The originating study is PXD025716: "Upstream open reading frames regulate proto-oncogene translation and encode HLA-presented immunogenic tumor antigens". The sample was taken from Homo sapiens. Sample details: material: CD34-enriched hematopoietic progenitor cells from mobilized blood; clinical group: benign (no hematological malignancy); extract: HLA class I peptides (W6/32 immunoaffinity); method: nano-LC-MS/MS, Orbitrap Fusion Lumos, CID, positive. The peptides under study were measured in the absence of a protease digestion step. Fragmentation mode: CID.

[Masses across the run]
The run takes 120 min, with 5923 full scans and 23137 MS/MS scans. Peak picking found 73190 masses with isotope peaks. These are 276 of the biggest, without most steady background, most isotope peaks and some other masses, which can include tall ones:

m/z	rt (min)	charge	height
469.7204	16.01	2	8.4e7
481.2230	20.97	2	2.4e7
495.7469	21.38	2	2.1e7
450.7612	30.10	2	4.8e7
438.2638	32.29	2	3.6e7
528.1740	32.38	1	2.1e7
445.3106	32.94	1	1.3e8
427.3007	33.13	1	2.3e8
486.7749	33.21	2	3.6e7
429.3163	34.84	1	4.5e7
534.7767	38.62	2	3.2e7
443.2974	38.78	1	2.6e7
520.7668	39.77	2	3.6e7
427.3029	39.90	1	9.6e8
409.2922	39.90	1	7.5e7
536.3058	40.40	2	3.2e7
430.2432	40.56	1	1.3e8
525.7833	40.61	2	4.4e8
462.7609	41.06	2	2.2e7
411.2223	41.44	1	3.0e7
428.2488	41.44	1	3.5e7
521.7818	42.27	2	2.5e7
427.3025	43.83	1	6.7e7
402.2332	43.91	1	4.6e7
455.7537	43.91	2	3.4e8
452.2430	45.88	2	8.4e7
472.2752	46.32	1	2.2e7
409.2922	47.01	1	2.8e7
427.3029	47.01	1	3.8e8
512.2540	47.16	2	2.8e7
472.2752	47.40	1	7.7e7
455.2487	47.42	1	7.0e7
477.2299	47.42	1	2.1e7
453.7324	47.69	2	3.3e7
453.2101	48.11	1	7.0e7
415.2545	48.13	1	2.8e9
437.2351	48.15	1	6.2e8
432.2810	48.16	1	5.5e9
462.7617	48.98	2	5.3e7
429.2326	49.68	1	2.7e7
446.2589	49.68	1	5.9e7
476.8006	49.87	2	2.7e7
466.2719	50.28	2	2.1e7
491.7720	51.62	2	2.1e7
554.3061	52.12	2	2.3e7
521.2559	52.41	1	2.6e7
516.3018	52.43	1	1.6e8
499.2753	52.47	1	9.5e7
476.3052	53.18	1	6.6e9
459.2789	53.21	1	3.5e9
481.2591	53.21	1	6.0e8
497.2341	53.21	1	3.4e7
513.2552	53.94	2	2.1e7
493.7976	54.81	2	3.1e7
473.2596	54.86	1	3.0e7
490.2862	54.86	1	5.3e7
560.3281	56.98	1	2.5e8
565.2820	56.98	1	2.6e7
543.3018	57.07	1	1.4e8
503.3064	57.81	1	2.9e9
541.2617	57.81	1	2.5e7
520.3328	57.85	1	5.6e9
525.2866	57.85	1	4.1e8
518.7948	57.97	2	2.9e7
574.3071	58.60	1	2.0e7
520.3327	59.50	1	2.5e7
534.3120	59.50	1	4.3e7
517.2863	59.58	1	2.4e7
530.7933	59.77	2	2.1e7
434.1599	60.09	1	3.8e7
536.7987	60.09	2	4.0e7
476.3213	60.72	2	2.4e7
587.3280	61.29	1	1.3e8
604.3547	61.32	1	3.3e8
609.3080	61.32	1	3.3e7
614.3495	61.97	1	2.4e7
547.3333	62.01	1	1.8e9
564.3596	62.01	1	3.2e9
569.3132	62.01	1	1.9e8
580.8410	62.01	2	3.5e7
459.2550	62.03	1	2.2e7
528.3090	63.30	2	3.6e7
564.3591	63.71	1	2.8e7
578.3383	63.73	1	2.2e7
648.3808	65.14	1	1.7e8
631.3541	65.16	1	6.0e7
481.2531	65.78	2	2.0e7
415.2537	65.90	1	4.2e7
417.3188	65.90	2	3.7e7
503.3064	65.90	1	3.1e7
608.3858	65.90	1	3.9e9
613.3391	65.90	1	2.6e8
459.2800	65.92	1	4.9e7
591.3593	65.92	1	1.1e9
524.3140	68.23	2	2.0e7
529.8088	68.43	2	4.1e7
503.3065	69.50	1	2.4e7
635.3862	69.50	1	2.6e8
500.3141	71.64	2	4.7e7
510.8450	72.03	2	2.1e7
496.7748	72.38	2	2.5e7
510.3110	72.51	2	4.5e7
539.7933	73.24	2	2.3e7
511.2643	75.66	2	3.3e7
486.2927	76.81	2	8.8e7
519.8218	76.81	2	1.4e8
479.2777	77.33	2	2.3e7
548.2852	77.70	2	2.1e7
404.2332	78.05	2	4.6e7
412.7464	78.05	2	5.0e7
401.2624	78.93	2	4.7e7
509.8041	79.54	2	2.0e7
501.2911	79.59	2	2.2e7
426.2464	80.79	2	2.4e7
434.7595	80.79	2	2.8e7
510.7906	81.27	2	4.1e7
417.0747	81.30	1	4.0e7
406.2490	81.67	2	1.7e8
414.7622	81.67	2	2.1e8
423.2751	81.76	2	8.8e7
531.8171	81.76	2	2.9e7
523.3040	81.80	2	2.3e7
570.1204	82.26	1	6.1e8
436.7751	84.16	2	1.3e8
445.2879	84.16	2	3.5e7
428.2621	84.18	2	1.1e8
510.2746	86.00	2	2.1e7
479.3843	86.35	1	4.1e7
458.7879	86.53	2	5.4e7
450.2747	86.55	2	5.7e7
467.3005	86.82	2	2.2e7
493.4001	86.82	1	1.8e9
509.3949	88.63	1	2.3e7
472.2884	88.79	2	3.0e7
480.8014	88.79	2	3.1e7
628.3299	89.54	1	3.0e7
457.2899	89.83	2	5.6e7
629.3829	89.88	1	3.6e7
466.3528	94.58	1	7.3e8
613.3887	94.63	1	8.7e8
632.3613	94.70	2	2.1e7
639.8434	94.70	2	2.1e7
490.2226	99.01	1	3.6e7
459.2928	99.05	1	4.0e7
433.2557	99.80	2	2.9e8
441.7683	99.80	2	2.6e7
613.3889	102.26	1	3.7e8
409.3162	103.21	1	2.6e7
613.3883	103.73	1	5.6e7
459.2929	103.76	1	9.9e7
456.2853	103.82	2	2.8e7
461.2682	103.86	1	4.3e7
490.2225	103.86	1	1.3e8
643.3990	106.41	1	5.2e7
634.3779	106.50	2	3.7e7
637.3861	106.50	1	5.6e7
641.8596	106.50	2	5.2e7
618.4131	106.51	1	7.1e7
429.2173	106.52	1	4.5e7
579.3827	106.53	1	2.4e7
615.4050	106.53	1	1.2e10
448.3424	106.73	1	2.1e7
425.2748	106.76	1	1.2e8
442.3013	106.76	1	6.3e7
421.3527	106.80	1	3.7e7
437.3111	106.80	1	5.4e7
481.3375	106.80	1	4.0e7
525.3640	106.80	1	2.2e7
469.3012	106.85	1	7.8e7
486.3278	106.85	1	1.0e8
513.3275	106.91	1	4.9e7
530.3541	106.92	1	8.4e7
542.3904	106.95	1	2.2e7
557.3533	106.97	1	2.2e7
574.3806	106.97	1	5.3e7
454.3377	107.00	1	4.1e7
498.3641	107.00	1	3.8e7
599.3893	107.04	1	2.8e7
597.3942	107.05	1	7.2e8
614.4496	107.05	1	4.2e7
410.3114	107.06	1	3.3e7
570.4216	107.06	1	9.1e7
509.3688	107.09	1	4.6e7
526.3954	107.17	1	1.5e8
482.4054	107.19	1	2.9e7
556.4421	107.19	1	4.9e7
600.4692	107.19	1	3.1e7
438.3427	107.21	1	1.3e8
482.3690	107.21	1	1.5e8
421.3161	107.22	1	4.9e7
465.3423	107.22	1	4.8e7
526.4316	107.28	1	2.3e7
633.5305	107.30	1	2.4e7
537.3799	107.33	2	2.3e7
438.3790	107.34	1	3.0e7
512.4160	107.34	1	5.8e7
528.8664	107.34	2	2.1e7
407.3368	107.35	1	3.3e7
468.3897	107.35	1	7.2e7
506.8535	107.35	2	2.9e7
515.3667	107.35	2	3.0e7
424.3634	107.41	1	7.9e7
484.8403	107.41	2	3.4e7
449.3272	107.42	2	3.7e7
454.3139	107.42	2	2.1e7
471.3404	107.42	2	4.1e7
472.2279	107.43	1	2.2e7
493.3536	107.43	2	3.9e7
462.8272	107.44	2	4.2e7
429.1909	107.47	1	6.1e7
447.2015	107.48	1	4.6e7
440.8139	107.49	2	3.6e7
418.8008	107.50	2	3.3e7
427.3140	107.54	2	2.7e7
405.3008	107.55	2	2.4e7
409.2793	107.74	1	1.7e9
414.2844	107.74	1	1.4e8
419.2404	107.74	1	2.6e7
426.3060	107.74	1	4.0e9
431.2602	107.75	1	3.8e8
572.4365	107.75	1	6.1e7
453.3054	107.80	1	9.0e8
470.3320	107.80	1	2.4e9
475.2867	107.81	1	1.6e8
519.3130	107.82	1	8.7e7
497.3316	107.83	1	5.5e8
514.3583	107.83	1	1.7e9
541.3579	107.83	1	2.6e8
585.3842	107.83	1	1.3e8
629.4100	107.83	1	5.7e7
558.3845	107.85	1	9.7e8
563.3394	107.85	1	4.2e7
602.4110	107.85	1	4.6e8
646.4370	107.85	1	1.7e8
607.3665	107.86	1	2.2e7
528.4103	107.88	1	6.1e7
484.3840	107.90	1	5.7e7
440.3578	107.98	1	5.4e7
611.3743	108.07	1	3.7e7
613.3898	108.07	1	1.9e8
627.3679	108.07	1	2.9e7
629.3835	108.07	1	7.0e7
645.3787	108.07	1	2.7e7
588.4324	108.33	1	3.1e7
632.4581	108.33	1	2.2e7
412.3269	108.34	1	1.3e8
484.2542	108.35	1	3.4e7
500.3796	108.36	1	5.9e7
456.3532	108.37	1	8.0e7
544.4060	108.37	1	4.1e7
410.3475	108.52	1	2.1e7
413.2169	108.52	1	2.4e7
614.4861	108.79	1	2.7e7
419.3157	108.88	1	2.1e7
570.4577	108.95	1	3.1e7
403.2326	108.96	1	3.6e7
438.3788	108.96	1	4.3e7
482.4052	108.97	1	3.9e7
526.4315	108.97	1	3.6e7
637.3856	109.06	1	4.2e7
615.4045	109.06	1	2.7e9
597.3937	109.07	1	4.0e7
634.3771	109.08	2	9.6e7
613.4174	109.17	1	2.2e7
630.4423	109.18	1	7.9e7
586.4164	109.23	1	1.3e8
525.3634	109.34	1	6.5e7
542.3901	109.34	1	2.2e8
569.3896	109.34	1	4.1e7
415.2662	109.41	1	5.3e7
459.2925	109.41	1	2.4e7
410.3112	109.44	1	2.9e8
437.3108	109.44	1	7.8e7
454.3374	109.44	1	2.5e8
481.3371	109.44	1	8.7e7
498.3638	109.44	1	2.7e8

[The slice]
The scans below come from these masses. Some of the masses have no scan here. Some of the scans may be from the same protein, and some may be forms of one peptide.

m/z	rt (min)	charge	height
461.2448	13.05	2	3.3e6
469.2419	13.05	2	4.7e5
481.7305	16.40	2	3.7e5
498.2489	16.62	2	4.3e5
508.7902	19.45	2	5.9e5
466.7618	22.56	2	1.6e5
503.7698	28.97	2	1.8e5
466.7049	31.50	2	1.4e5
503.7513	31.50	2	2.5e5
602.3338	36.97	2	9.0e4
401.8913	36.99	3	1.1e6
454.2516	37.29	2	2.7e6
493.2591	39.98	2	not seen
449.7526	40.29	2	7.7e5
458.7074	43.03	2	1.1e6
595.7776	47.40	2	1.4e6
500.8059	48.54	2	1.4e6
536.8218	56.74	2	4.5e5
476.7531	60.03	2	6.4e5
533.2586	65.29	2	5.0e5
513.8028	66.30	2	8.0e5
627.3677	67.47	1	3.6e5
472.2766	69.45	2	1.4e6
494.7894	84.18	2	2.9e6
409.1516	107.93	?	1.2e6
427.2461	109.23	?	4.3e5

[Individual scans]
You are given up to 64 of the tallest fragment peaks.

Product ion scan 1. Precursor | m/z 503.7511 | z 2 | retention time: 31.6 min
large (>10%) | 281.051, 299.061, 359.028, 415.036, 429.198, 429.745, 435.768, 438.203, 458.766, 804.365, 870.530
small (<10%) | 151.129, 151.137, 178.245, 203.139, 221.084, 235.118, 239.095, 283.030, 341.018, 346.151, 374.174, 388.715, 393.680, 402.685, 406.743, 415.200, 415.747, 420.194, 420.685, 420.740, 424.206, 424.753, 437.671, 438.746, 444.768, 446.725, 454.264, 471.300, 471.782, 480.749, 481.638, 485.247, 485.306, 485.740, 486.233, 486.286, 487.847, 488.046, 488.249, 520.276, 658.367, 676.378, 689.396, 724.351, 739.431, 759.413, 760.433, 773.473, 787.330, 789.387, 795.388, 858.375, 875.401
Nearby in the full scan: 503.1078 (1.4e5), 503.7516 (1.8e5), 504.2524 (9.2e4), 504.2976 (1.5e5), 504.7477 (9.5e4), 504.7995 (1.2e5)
Assigned peaks:
203.14	y2 +AL
520.28	y5 +GPY
804.37	b7
402.69	b7++
875.40	b8 +A
438.20	b8++
787.33	b7-NH3
393.68	b7-H2O++
858.38	b8-NH3
429.20	b8-H2O++
Top hit: QRSDGPYAL
Match probability: 90%

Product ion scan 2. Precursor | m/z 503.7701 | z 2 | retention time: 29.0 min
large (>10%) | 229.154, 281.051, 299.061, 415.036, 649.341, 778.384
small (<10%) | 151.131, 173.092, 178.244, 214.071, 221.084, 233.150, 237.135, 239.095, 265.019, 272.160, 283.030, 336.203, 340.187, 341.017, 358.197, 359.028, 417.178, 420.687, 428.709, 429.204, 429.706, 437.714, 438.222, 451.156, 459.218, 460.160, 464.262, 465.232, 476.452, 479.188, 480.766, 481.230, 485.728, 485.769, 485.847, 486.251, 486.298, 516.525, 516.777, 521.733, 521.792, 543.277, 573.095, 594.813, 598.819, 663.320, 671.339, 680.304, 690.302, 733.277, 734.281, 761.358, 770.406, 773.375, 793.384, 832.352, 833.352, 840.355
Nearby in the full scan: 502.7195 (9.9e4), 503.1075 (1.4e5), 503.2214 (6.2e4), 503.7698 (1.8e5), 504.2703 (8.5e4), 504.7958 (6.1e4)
Assigned peaks:
229.15	y2 +PL
358.20	y3 +E
486.25	y4 +Q
543.28	y5 +G
671.34	y6 +Q
770.41	y7 +V
237.14	b2 +VH
336.20	b3 +V
464.26	b4 +Q
649.34	b6 +GQ
778.38	b7 +E
438.22	b8++ +P
340.19	y3-H2O
761.36	b7-NH3
429.71	b8-NH3++
Top hit: VHVQGQEPL
Match probability: 99%

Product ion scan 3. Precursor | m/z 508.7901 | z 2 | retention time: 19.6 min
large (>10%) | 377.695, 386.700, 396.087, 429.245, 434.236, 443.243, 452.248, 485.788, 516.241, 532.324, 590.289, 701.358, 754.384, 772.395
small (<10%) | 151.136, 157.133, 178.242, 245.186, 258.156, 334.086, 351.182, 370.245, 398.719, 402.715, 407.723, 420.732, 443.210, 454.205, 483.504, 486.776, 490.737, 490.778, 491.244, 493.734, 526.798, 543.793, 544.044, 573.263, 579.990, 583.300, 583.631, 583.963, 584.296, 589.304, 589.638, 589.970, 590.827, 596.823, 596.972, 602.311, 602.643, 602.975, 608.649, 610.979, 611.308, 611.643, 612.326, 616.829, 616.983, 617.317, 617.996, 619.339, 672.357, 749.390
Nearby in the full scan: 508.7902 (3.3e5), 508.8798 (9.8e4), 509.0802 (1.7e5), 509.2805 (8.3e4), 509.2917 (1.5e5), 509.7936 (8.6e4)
Assigned peaks:
245.19	y2 +LL
258.16	b2 +TR
516.24	b4 +EE
573.26	b5 +G
701.36	b6 +K
351.18	b6++
772.40	b7 +A
386.70	b7++
443.24	b8++ +L
754.38	b7-H2O
377.70	b7-H2O++
434.24	b8-H2O++
370.25	internal GKAL
Top hit: TREEGKALL
Match probability: 99%

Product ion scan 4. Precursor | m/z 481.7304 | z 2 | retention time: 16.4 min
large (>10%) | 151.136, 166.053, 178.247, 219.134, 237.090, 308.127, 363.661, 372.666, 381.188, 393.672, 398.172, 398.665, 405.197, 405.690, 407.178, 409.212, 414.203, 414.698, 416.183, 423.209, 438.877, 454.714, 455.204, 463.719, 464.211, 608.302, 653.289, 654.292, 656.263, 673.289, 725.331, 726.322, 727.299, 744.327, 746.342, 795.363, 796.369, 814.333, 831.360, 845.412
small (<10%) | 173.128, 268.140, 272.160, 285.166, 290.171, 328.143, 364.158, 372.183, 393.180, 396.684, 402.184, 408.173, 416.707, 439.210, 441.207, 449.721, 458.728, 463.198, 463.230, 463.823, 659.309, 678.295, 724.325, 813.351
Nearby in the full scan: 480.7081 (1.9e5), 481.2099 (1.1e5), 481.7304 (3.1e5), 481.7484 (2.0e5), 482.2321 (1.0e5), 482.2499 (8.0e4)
Assigned peaks:
219.13	y2 +SL
290.17	y3 +A
678.30	y7
285.17	b2 +QR
673.29	b6
744.33	b7 +A
372.67	b7++
831.36	b8 +S
416.18	b8++
272.16	y3-H2O
268.14	b2-NH3
656.26	b6-NH3
328.14	b6-H2O++
726.32	b7-H2O
727.30	b7-NH3
363.66	b7-H2O++
813.35	b8-H2O
814.33	b8-NH3
407.18	b8-H2O++
Top hit: QRDGSEASL
Match probability: 99%

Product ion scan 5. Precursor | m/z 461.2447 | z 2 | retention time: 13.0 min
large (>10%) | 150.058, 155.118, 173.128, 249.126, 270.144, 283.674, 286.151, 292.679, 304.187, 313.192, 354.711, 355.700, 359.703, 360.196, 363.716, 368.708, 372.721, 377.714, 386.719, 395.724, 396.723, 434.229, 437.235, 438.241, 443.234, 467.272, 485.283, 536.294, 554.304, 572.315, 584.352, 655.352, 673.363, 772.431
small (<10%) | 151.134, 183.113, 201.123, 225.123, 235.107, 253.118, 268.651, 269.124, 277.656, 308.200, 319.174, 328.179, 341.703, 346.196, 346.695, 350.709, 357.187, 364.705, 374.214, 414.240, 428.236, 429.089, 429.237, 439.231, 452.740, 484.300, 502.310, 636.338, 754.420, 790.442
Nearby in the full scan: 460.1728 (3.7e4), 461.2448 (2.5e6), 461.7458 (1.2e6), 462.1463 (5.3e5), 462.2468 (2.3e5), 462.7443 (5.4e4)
Assigned peaks:
150.06	y1 +M
249.13	y2 +V
636.34	y6
396.72	y7++ +R
286.15	b2 +ER
357.19	b3 +A
485.28	b4 +K
572.32	b5 +S
673.36	b6 +T
772.43	b7 +V
386.72	b7++
269.12	b2-NH3
467.27	b4-H2O
554.30	b5-H2O
277.66	b5-H2O++
655.35	b6-H2O
328.18	b6-H2O++
754.42	b7-H2O
377.71	b7-H2O++
173.13	internal TV-CO
183.11	internal TV-H2O
201.12	internal TV
Top hit: ERAKSTVM
Match probability: 99%

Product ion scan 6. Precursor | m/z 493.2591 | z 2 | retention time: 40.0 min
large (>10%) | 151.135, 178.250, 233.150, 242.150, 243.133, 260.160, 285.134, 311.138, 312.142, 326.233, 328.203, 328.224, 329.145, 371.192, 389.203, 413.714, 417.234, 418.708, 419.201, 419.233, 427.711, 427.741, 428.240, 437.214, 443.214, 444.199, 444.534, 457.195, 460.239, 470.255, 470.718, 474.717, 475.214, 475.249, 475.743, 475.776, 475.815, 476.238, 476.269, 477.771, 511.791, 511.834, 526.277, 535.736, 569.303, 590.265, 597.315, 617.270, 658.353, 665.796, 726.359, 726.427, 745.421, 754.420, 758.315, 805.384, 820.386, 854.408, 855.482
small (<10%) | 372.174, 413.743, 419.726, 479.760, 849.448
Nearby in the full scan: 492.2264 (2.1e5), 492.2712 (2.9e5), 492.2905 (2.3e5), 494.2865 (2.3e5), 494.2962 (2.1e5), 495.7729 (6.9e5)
Assigned peaks:
260.16	y2 +QL
389.20	y3 +E
460.24	y4 +A
419.73	y7++ +HQI
285.13	b2 +FH
526.28	b4 +QI
597.32	b5 +A
726.36	b6 +E
854.41	b7 +Q
427.71	b7++
242.15	y2-H2O
243.13	y2-NH3
371.19	y3-H2O
372.17	y3-NH3
443.21	y4-NH3
418.71	b7-H2O++
419.20	b7-NH3++
329.15	internal AEQ
Top hit: FHQIAEQL
Match probability: 99%

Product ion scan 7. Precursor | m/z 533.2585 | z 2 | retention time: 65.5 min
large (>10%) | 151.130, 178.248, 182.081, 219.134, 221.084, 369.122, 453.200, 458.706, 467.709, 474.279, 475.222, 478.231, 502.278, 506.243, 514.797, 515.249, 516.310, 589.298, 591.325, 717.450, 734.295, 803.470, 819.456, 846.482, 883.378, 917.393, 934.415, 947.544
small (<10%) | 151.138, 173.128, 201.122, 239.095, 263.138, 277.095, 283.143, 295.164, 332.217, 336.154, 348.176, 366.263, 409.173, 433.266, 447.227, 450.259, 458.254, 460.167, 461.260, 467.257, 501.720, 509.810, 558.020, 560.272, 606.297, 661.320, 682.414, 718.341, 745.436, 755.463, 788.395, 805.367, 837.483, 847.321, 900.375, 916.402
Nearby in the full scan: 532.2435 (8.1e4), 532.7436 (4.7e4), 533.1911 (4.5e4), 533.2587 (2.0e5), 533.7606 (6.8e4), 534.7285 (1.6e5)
Assigned peaks:
348.18	y3 +SEL
506.24	y5 +TG
560.27	b5
661.32	b6 +T
718.34	b7 +G
805.37	b8 +S
934.42	b9 +E
916.40	b9-H2O
Top hit: FPLDSTGSEL
Match probability: 99%

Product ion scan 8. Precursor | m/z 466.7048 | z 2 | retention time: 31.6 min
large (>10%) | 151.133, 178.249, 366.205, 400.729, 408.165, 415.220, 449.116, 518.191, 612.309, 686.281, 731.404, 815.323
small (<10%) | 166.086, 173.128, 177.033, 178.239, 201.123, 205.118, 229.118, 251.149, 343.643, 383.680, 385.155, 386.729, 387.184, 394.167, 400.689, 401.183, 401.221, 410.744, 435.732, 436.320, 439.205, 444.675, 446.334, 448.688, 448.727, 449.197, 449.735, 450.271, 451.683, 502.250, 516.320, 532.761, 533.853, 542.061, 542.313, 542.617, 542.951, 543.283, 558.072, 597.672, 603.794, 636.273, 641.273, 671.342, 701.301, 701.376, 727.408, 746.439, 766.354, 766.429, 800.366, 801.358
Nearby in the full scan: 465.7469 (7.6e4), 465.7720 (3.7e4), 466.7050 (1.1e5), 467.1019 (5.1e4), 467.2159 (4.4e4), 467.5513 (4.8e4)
Assigned peaks:
415.22	y4
502.25	y5 +S
518.19	b5
686.28	b7 +PA
815.32	b8 +E
229.12	y2-H2O
Top hit: AM(+15.99)PDSPAEV
Match probability: 99%

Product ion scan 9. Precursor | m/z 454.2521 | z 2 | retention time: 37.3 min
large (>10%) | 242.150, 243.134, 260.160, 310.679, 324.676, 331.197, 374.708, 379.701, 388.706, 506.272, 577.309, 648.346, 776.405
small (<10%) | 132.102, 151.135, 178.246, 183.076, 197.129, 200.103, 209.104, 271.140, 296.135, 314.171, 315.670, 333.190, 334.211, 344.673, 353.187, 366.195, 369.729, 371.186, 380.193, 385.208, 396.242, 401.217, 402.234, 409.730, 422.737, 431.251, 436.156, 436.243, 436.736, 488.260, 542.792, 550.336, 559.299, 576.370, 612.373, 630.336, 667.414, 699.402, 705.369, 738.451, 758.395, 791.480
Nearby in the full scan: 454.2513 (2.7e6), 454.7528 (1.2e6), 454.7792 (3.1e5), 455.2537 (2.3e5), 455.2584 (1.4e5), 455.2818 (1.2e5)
Assigned peaks:
132.10	y1 +L
260.16	y2 +Q
331.20	y3 +A
402.23	y4 +A
612.37	y6 +PL
699.40	y7 +S
209.10	b2 +AH
296.14	b3 +S
506.27	b5 +PL
577.31	b6 +A
648.35	b7 +A
324.68	b7++
776.41	b8 +Q
388.71	b8++
243.13	y2-NH3
314.17	y3-NH3
385.21	y4-NH3
409.73	y8-H2O++
488.26	b5-H2O
559.30	b6-H2O
630.34	b7-H2O
315.67	b7-H2O++
758.40	b8-H2O
379.70	b8-H2O++
380.19	b8-NH3++
200.10	internal AQ
271.14	internal AAQ
Top hit: AHSPLAAQL
Match probability: 99%
Another precursor seems to contribute: GLAPKPVQV (2+, m/z 454.78): b3 242.15, y6 667.41, y7 738.45, b8 791.48

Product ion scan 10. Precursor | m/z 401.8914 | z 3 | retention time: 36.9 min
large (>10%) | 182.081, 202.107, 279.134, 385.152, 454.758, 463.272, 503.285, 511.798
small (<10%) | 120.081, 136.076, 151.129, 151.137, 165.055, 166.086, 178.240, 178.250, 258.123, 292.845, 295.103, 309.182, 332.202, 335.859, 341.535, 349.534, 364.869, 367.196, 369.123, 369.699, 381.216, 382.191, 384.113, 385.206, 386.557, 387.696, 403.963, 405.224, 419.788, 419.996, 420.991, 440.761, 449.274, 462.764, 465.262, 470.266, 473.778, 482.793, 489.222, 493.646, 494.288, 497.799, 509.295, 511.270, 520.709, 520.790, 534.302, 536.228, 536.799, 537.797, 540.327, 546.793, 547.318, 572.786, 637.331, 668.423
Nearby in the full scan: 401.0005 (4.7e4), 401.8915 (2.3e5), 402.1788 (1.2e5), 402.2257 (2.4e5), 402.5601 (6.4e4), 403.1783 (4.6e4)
Assigned peaks:
182.08	y1 +Y
279.13	y2 +P
381.22	y6++
473.78	y8++ +KG
509.30	y9++ +A
258.12	b2 +WA
463.27	b8++
511.80	b9++ +P
465.26	y8-NH3++
405.22	b7-NH3++
454.76	b8-NH3++
503.29	b9-NH3++
136.08	imm(Y)
Top hit: WAKGIRNVPY
Match probability: 98%

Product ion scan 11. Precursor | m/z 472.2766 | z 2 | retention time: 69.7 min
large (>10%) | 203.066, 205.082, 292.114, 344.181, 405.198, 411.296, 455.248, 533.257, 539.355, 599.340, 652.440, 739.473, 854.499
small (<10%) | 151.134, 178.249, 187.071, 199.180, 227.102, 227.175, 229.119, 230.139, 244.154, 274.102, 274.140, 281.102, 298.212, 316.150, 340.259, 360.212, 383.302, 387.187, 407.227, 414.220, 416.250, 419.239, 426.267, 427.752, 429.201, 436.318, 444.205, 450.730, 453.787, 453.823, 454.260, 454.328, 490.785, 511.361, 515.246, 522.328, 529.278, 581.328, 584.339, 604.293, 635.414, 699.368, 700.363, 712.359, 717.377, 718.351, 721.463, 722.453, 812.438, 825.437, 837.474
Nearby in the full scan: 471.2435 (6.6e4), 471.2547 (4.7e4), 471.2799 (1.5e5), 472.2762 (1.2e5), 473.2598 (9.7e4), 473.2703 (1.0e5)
Assigned peaks:
205.08	y2 +DA
292.11	y3 +S
405.20	y4 +L
533.26	y5 +Q
604.29	y6 +A
717.38	y7 +L
227.18	b2 +LL
340.26	b3 +L
411.30	b4 +A
539.36	b5 +Q
652.44	b6 +L
739.47	b7 +S
854.50	b8 +D
187.07	y2-H2O
274.10	y3-H2O
387.19	y4-H2O
515.25	y5-H2O
699.37	y7-H2O
522.33	b5-NH3
635.41	b6-NH3
721.46	b7-H2O
837.47	b8-NH3
199.18	a2
383.30	a4
511.36	a5
203.07	internal SD
298.21	internal LLA
316.15	internal LSD
Top hit: LLLAQLSDA
Match probability: 99%

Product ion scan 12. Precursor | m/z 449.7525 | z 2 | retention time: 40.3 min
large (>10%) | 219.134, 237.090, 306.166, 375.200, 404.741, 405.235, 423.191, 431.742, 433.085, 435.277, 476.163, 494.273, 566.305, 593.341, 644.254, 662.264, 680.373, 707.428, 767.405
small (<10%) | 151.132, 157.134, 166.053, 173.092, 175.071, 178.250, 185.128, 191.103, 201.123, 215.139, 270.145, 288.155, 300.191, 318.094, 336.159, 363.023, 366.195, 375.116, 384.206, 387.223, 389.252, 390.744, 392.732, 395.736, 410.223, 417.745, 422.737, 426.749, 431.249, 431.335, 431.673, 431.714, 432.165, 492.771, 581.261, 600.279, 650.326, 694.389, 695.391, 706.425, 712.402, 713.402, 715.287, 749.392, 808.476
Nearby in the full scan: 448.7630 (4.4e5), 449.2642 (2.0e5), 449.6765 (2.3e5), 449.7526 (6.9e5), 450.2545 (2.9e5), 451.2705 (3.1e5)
Assigned peaks:
219.13	y2 +SL
306.17	y3 +S
405.24	y4 +V
494.27	b5
593.34	b6 +V
680.37	b7 +S
767.41	b8 +S
384.21	b8++
201.12	y2-H2O
288.16	y3-H2O
387.22	y4-H2O
749.39	b8-H2O
375.20	b8-H2O++
300.19	internal SIV
Top hit: GHSIVVSSL
Match probability: 99%

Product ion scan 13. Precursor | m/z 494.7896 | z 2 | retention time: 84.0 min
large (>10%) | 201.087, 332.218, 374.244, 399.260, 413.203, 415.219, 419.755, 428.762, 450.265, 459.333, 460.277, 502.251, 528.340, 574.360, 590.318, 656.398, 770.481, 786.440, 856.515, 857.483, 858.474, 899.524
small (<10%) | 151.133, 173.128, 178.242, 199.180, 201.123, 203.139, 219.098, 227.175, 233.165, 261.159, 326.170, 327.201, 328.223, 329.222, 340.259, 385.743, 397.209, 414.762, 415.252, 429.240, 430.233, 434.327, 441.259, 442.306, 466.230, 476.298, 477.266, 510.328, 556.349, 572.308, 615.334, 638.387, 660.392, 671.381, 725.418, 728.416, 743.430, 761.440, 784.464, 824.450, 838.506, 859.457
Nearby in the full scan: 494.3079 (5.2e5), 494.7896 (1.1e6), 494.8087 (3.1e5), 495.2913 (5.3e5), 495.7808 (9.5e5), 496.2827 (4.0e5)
Assigned peaks:
219.10	y2 +EA
415.22	y4 +PV
502.25	y5 +S
615.33	y6 +L
728.42	y7 +L
261.16	b2 +FL
374.24	b3 +L
574.36	b5 +LS
770.48	b7 +PV
899.52	b8 +E
201.09	y2-H2O
397.21	y4-H2O
556.35	b5-H2O
233.17	a2
173.13	internal LS-CO
199.18	internal LL-CO
201.12	internal LS
227.18	internal LL
326.17	internal PVE
340.26	internal LLL
413.20	internal SPVE
Top hit: FLLLSPVEA
Match probability: 99%

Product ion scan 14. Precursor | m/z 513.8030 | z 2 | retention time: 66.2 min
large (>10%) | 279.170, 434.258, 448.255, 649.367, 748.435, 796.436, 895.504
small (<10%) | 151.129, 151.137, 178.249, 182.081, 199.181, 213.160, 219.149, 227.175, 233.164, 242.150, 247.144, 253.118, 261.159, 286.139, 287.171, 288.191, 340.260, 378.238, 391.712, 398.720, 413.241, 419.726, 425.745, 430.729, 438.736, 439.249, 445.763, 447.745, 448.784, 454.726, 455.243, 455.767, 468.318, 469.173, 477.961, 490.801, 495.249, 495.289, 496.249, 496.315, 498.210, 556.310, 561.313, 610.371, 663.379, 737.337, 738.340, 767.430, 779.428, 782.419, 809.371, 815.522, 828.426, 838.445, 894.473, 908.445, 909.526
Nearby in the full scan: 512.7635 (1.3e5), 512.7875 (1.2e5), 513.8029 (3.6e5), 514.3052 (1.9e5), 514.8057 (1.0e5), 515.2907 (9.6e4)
Assigned peaks:
279.17	y2 +FL
378.24	y3 +V
227.18	b2 +IL
649.37	b6
748.44	b7 +V
895.50	b8 +F
448.26	b8++
261.16	y2-H2O
782.42	y7-H2O
391.71	y7-H2O++
439.25	b8-H2O++
199.18	a2
219.15	internal VF-CO
247.14	internal VF
286.14	internal DAV
Top hit: ILHDAVVFL
Match probability: 99%

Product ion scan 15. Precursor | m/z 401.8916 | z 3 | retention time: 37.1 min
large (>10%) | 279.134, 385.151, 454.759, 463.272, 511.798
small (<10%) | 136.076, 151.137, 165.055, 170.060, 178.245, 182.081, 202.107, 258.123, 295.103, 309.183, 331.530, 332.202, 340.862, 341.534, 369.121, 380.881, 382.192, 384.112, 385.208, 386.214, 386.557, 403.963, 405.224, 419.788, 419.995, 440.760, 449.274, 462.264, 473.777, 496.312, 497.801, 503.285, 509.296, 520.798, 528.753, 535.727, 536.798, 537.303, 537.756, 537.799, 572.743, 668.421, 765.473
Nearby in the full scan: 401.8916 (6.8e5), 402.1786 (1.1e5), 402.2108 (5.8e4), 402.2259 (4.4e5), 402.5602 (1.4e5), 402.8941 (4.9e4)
Same precursor as scan 10 and at about the same time. The peaks in common include scan 10's b2, b8++, b9++, y1, y2, y8++ and y9++.
Assigned peaks:
182.08	y1 +Y
279.13	y2 +P
473.78	y8++
509.30	y9++ +A
258.12	b2 +WA
386.21	b3 +K
463.27	b8++
511.80	b9++ +P
405.22	b7-NH3++
454.76	b8-NH3++
503.29	b9-NH3++
136.08	imm(Y)
Top hit: WAKGIRNVPY
Match probability: 99%

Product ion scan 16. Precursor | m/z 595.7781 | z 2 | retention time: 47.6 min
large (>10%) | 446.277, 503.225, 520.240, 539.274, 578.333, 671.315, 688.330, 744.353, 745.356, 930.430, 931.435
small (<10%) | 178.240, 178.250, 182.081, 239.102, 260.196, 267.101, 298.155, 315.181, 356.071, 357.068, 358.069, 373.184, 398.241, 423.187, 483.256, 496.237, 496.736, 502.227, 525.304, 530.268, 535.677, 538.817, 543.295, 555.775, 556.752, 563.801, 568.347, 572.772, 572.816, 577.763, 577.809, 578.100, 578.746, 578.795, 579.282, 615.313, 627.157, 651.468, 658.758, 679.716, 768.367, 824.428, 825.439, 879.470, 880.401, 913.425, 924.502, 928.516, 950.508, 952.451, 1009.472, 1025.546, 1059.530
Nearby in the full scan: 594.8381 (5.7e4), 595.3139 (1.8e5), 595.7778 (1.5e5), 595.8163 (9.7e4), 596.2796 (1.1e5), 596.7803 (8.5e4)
Assigned peaks:
182.08	y1 +Y
239.10	y2 +G
423.19	y4 +PS
520.24	y5 +P
688.33	y7 +PA
503.23	b4
671.32	b6 +PA
768.37	b7 +P
952.45	b9 +PS
1009.47	b10 +G
502.23	y5-H2O
Top hit: NPYQPAPPSGY
Match probability: 99%
Another precursor seems to contribute: TRDELEWKL (2+, m/z 595.31): y2 260.20, b3 373.18, y3 446.28, b5 615.31, b6 744.35, b7 930.43

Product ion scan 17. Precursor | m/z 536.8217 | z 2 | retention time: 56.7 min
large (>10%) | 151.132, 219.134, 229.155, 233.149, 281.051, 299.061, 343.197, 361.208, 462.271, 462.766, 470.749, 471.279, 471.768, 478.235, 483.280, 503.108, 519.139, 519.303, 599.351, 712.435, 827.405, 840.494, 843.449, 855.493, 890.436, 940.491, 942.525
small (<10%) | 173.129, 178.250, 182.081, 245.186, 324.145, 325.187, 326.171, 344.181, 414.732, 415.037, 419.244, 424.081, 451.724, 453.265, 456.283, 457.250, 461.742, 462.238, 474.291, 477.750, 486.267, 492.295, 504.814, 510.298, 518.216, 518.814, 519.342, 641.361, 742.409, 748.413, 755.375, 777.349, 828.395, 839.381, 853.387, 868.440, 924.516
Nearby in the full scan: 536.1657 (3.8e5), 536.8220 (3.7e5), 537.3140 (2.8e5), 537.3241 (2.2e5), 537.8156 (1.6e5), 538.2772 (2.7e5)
Assigned peaks:
233.15	y2 +TI
361.21	y3 +Q
474.29	y4 +I
486.27	b4
599.35	b5 +L
712.44	b6 +I
840.49	b7 +Q
471.28	b8++ +T
343.20	y3-H2O
344.18	y3-NH3
456.28	y4-H2O
924.52	b8-NH3
462.27	b8-H2O++
Top hit: TRDLLIQTI
Match probability: 99%

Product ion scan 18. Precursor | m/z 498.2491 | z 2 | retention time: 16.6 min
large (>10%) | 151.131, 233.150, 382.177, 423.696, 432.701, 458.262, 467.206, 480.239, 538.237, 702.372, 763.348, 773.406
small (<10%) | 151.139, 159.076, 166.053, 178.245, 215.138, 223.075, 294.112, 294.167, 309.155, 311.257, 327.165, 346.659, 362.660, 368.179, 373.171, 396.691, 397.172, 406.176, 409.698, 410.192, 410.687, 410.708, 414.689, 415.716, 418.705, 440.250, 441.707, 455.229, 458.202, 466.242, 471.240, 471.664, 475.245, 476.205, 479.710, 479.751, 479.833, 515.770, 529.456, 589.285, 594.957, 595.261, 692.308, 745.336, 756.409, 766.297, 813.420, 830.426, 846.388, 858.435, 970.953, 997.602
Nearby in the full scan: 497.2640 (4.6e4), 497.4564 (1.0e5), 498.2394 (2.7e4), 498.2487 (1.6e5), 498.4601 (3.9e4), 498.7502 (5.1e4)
Assigned peaks:
233.15	y2 +TL
458.26	y5 +GPA
858.44	y8 +RED
294.17	b2 +HR
538.24	b4 +ED
595.26	b5 +G
692.31	b6 +P
346.66	b6++
763.35	b7 +A
382.18	b7++
432.70	b8++ +T
215.14	y2-H2O
440.25	y5-H2O
745.34	b7-H2O
373.17	b7-H2O++
846.39	b8-H2O
423.70	b8-H2O++
327.17	internal GPAT
458.20	internal REDG
Top hit: HREDGPATL
Match probability: 99%
Another precursor seems to contribute: HHSNLIAGM(+15.99) (2+, m/z 498.24): y1 166.05, y2 223.08, y3 294.11, b5 589.29, b6 702.37, b7 773.41, b8 830.43

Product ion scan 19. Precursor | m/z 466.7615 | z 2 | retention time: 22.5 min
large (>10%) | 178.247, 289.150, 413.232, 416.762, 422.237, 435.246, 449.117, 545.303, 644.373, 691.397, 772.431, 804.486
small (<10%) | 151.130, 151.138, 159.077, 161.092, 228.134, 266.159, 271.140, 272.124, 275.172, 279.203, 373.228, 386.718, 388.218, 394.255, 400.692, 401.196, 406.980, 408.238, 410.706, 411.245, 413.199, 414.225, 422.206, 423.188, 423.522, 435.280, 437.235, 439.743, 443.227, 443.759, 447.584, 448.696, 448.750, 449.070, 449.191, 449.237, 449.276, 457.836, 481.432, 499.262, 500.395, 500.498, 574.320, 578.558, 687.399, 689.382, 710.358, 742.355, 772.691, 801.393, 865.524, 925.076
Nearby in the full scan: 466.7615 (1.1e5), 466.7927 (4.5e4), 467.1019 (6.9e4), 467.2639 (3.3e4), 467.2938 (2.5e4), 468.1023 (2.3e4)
Assigned peaks:
161.09	y2 +AA
289.15	y3 +Q
388.22	y4 +V
689.38	y7 +TSI
545.30	b5
644.37	b6 +V
772.43	b7 +Q
386.72	b7++
422.24	b8++ +A
271.14	y3-H2O
272.12	y3-NH3
413.23	b8-H2O++
228.13	internal VQ
Top hit: SRTSIVQAA
Match probability: 99%

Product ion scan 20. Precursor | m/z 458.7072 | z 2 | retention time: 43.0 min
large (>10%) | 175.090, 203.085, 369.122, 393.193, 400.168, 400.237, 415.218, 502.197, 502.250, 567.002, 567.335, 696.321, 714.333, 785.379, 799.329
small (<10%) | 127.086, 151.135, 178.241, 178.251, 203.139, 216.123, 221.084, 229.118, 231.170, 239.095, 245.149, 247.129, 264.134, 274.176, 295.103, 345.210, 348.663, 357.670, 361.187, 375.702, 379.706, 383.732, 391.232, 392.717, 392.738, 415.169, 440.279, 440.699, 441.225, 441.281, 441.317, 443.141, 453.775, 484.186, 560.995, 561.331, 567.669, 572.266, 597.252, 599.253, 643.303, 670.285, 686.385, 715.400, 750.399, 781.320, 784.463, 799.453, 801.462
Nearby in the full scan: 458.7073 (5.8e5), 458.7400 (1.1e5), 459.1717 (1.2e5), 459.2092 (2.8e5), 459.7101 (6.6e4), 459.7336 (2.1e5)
Compared with scan 8, this peptide measures about 16.00 Da lighter. Recurring here: scan 8's y4 and y5. Shifted by that mass: scan 8's b5 to 502.20, b7 to 670.29, b8 to 799.33.
Assigned peaks:
247.13	y2 +EV
415.22	y4 +PA
502.25	y5 +S
714.33	y7 +PD
203.09	b2 +AM
502.20	b5 +PDS
599.25	b6 +P
670.29	b7 +A
799.33	b8 +E
229.12	y2-H2O
696.32	y7-H2O
484.19	b5-H2O
781.32	b8-H2O
175.09	a2
597.25	internal PDSPAE
Top hit: AMPDSPAEV
Match probability: 99%
Another precursor seems to contribute: TQNEVAAAL (2+, m/z 458.74): y2 203.14, y3 274.18, b5 572.27, b6 643.30, b8 785.38

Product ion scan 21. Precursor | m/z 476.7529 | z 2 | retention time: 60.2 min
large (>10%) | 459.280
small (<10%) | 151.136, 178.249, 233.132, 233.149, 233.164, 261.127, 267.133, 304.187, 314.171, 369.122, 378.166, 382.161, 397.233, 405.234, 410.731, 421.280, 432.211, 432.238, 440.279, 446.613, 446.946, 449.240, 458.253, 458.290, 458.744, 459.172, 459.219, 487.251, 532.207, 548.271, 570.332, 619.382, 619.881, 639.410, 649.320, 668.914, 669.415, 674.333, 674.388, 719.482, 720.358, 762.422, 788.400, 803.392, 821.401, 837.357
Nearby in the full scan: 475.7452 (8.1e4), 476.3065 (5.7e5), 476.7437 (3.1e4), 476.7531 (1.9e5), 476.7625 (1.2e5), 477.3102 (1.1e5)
Assigned peaks:
233.15	y2 +TL
304.19	y3 +A
405.23	y4 +T
548.27	b5
649.32	b6 +T
720.36	b7 +A
821.40	b8 +T
674.33	y7-H2O
459.22	b4-H2O
803.39	b8-H2O
233.16	a2
Top hit: FLSEATATL
Match probability: 85%

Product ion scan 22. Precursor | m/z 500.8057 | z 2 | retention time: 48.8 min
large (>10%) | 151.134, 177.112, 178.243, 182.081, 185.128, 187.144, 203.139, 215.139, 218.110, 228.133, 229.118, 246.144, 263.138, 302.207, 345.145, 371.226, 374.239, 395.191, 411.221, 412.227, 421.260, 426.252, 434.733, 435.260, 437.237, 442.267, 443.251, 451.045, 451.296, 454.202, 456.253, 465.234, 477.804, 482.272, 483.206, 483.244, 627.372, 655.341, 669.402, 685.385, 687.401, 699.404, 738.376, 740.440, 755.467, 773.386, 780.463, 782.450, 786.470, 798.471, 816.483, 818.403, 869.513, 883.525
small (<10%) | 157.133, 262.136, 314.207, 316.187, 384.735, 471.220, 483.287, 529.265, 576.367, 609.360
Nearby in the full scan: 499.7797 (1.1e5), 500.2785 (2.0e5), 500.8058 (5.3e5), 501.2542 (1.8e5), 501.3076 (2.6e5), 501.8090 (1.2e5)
Assigned peaks:
246.14	y2 +QV
374.24	y3 +K
687.40	y6 +EAI
786.47	y7 +V
215.14	b2 +TL
314.21	b3 +V
443.25	b4 +E
627.37	b6 +AI
755.47	b7 +K
883.53	b8 +Q
442.27	b8++
228.13	y2-H2O
229.12	y2-NH3
384.74	y7-H2O++
609.36	b6-H2O
187.14	a2
Top hit: TLVEAIKQV
Match probability: 99%

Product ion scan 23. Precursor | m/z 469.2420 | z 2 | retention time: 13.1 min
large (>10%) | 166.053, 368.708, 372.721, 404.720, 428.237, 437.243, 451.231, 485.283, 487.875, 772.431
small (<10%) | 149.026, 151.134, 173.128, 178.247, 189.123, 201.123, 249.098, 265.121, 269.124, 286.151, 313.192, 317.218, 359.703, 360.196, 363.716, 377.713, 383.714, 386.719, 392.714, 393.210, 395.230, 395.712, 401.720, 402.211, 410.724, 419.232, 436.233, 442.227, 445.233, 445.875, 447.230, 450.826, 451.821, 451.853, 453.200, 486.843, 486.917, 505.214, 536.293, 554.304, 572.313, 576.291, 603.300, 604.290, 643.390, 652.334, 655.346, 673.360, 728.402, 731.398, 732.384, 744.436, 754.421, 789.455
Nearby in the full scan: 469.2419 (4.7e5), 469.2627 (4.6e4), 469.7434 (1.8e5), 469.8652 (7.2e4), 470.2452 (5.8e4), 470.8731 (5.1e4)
Against scan 5, the neutral mass is about 15.99 Da heavier. The peaks in common include that scan's b2, b4, b5, b6, b7 and b7++. Moved by the same mass, divided by the ion's charge: that scan's y1 to 166.05, y2 to 265.12, y6 to 652.33, y7++ to 404.72.
Assigned peaks:
166.05	y1 +M(+15.99)
265.12	y2 +V
453.20	y4 +ST
652.33	y6 +AK
404.72	y7++ +R
286.15	b2 +ER
485.28	b4 +AK
572.31	b5 +S
673.36	b6 +T
772.43	b7 +V
386.72	b7++
201.12	y2-CH4SO
372.72	y7-CH4SO++
395.71	y7-H2O++
269.12	b2-NH3
554.30	b5-H2O
655.35	b6-H2O
754.42	b7-H2O
377.71	b7-H2O++
744.44	a7
437.24	precursor-CH4SO++
Top hit: ERAKSTVM(+15.99)
Match probability: 99%

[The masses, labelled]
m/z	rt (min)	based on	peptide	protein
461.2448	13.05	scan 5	ERAKSTVM	SMIM24
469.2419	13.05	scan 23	ERAKSTVM(+15.99)	SMIM24
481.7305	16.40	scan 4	QRDGSEASL	LAMC1
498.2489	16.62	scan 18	HREDGPATL	CBFA2T3
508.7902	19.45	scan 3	TREEGKALL	CDC23
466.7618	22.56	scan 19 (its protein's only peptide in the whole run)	SRTSIVQAA	PDLIM7 (rests on one peptide)
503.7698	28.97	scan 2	VHVQGQEPL	PABPC1 (or a close relative)
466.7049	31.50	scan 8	AM(+15.99)PDSPAEV	CBFA2T3
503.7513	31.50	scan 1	QRSDGPYAL	DDX31
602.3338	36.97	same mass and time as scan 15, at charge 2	WAKGIRNVPY	RPL31
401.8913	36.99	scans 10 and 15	WAKGIRNVPY	RPL31
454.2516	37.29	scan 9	AHSPLAAQL	MOV10
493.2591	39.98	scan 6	FHQIAEQL	SCAF8
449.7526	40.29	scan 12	GHSIVVSSL	TTI1
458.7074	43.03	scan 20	AMPDSPAEV	CBFA2T3
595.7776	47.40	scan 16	NPYQPAPPSGY	PABPC1
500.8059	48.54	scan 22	TLVEAIKQV	MOV10
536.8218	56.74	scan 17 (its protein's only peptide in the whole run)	TRDLLIQTI	TRDMT1 (rests on one peptide)
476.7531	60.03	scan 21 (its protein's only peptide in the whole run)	FLSEATATL	PORCN (rests on one peptide)
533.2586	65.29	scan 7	FPLDSTGSEL	UBFD1
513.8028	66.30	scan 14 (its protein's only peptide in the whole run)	ILHDAVVFL	KMT2A (rests on one peptide)
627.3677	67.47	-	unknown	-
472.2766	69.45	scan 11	LLLAQLSDA	TMEM9B
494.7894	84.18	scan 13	FLLLSPVEA	SMIM24
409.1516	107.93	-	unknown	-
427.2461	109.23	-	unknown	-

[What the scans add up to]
- Scans 2 and 16: 2 peptides of Polyadenylate-binding protein 1 (PABPC1, P11940). These scans cover residues 398-408 and 537-545 of its 636 residues. 1 of the peptides could also come from a close relative.
- Scans 5, 13 and 23: 2 peptides of Small integral membrane protein 24 (SMIM24, O75264). These scans cover residues 12-20 and 123-130 of its 130 residues.
- Scans 8, 18 and 20: 2 peptides of Protein CBFA2T3 (CBFA2T3, O75081). These scans cover residues 61-69 and 102-110 of its 653 residues.
- Scans 9 and 22: 2 peptides of Helicase MOV-10 (MOV10, Q9HCE1). These scans cover residues 242-250 and 533-541 of its 1003 residues.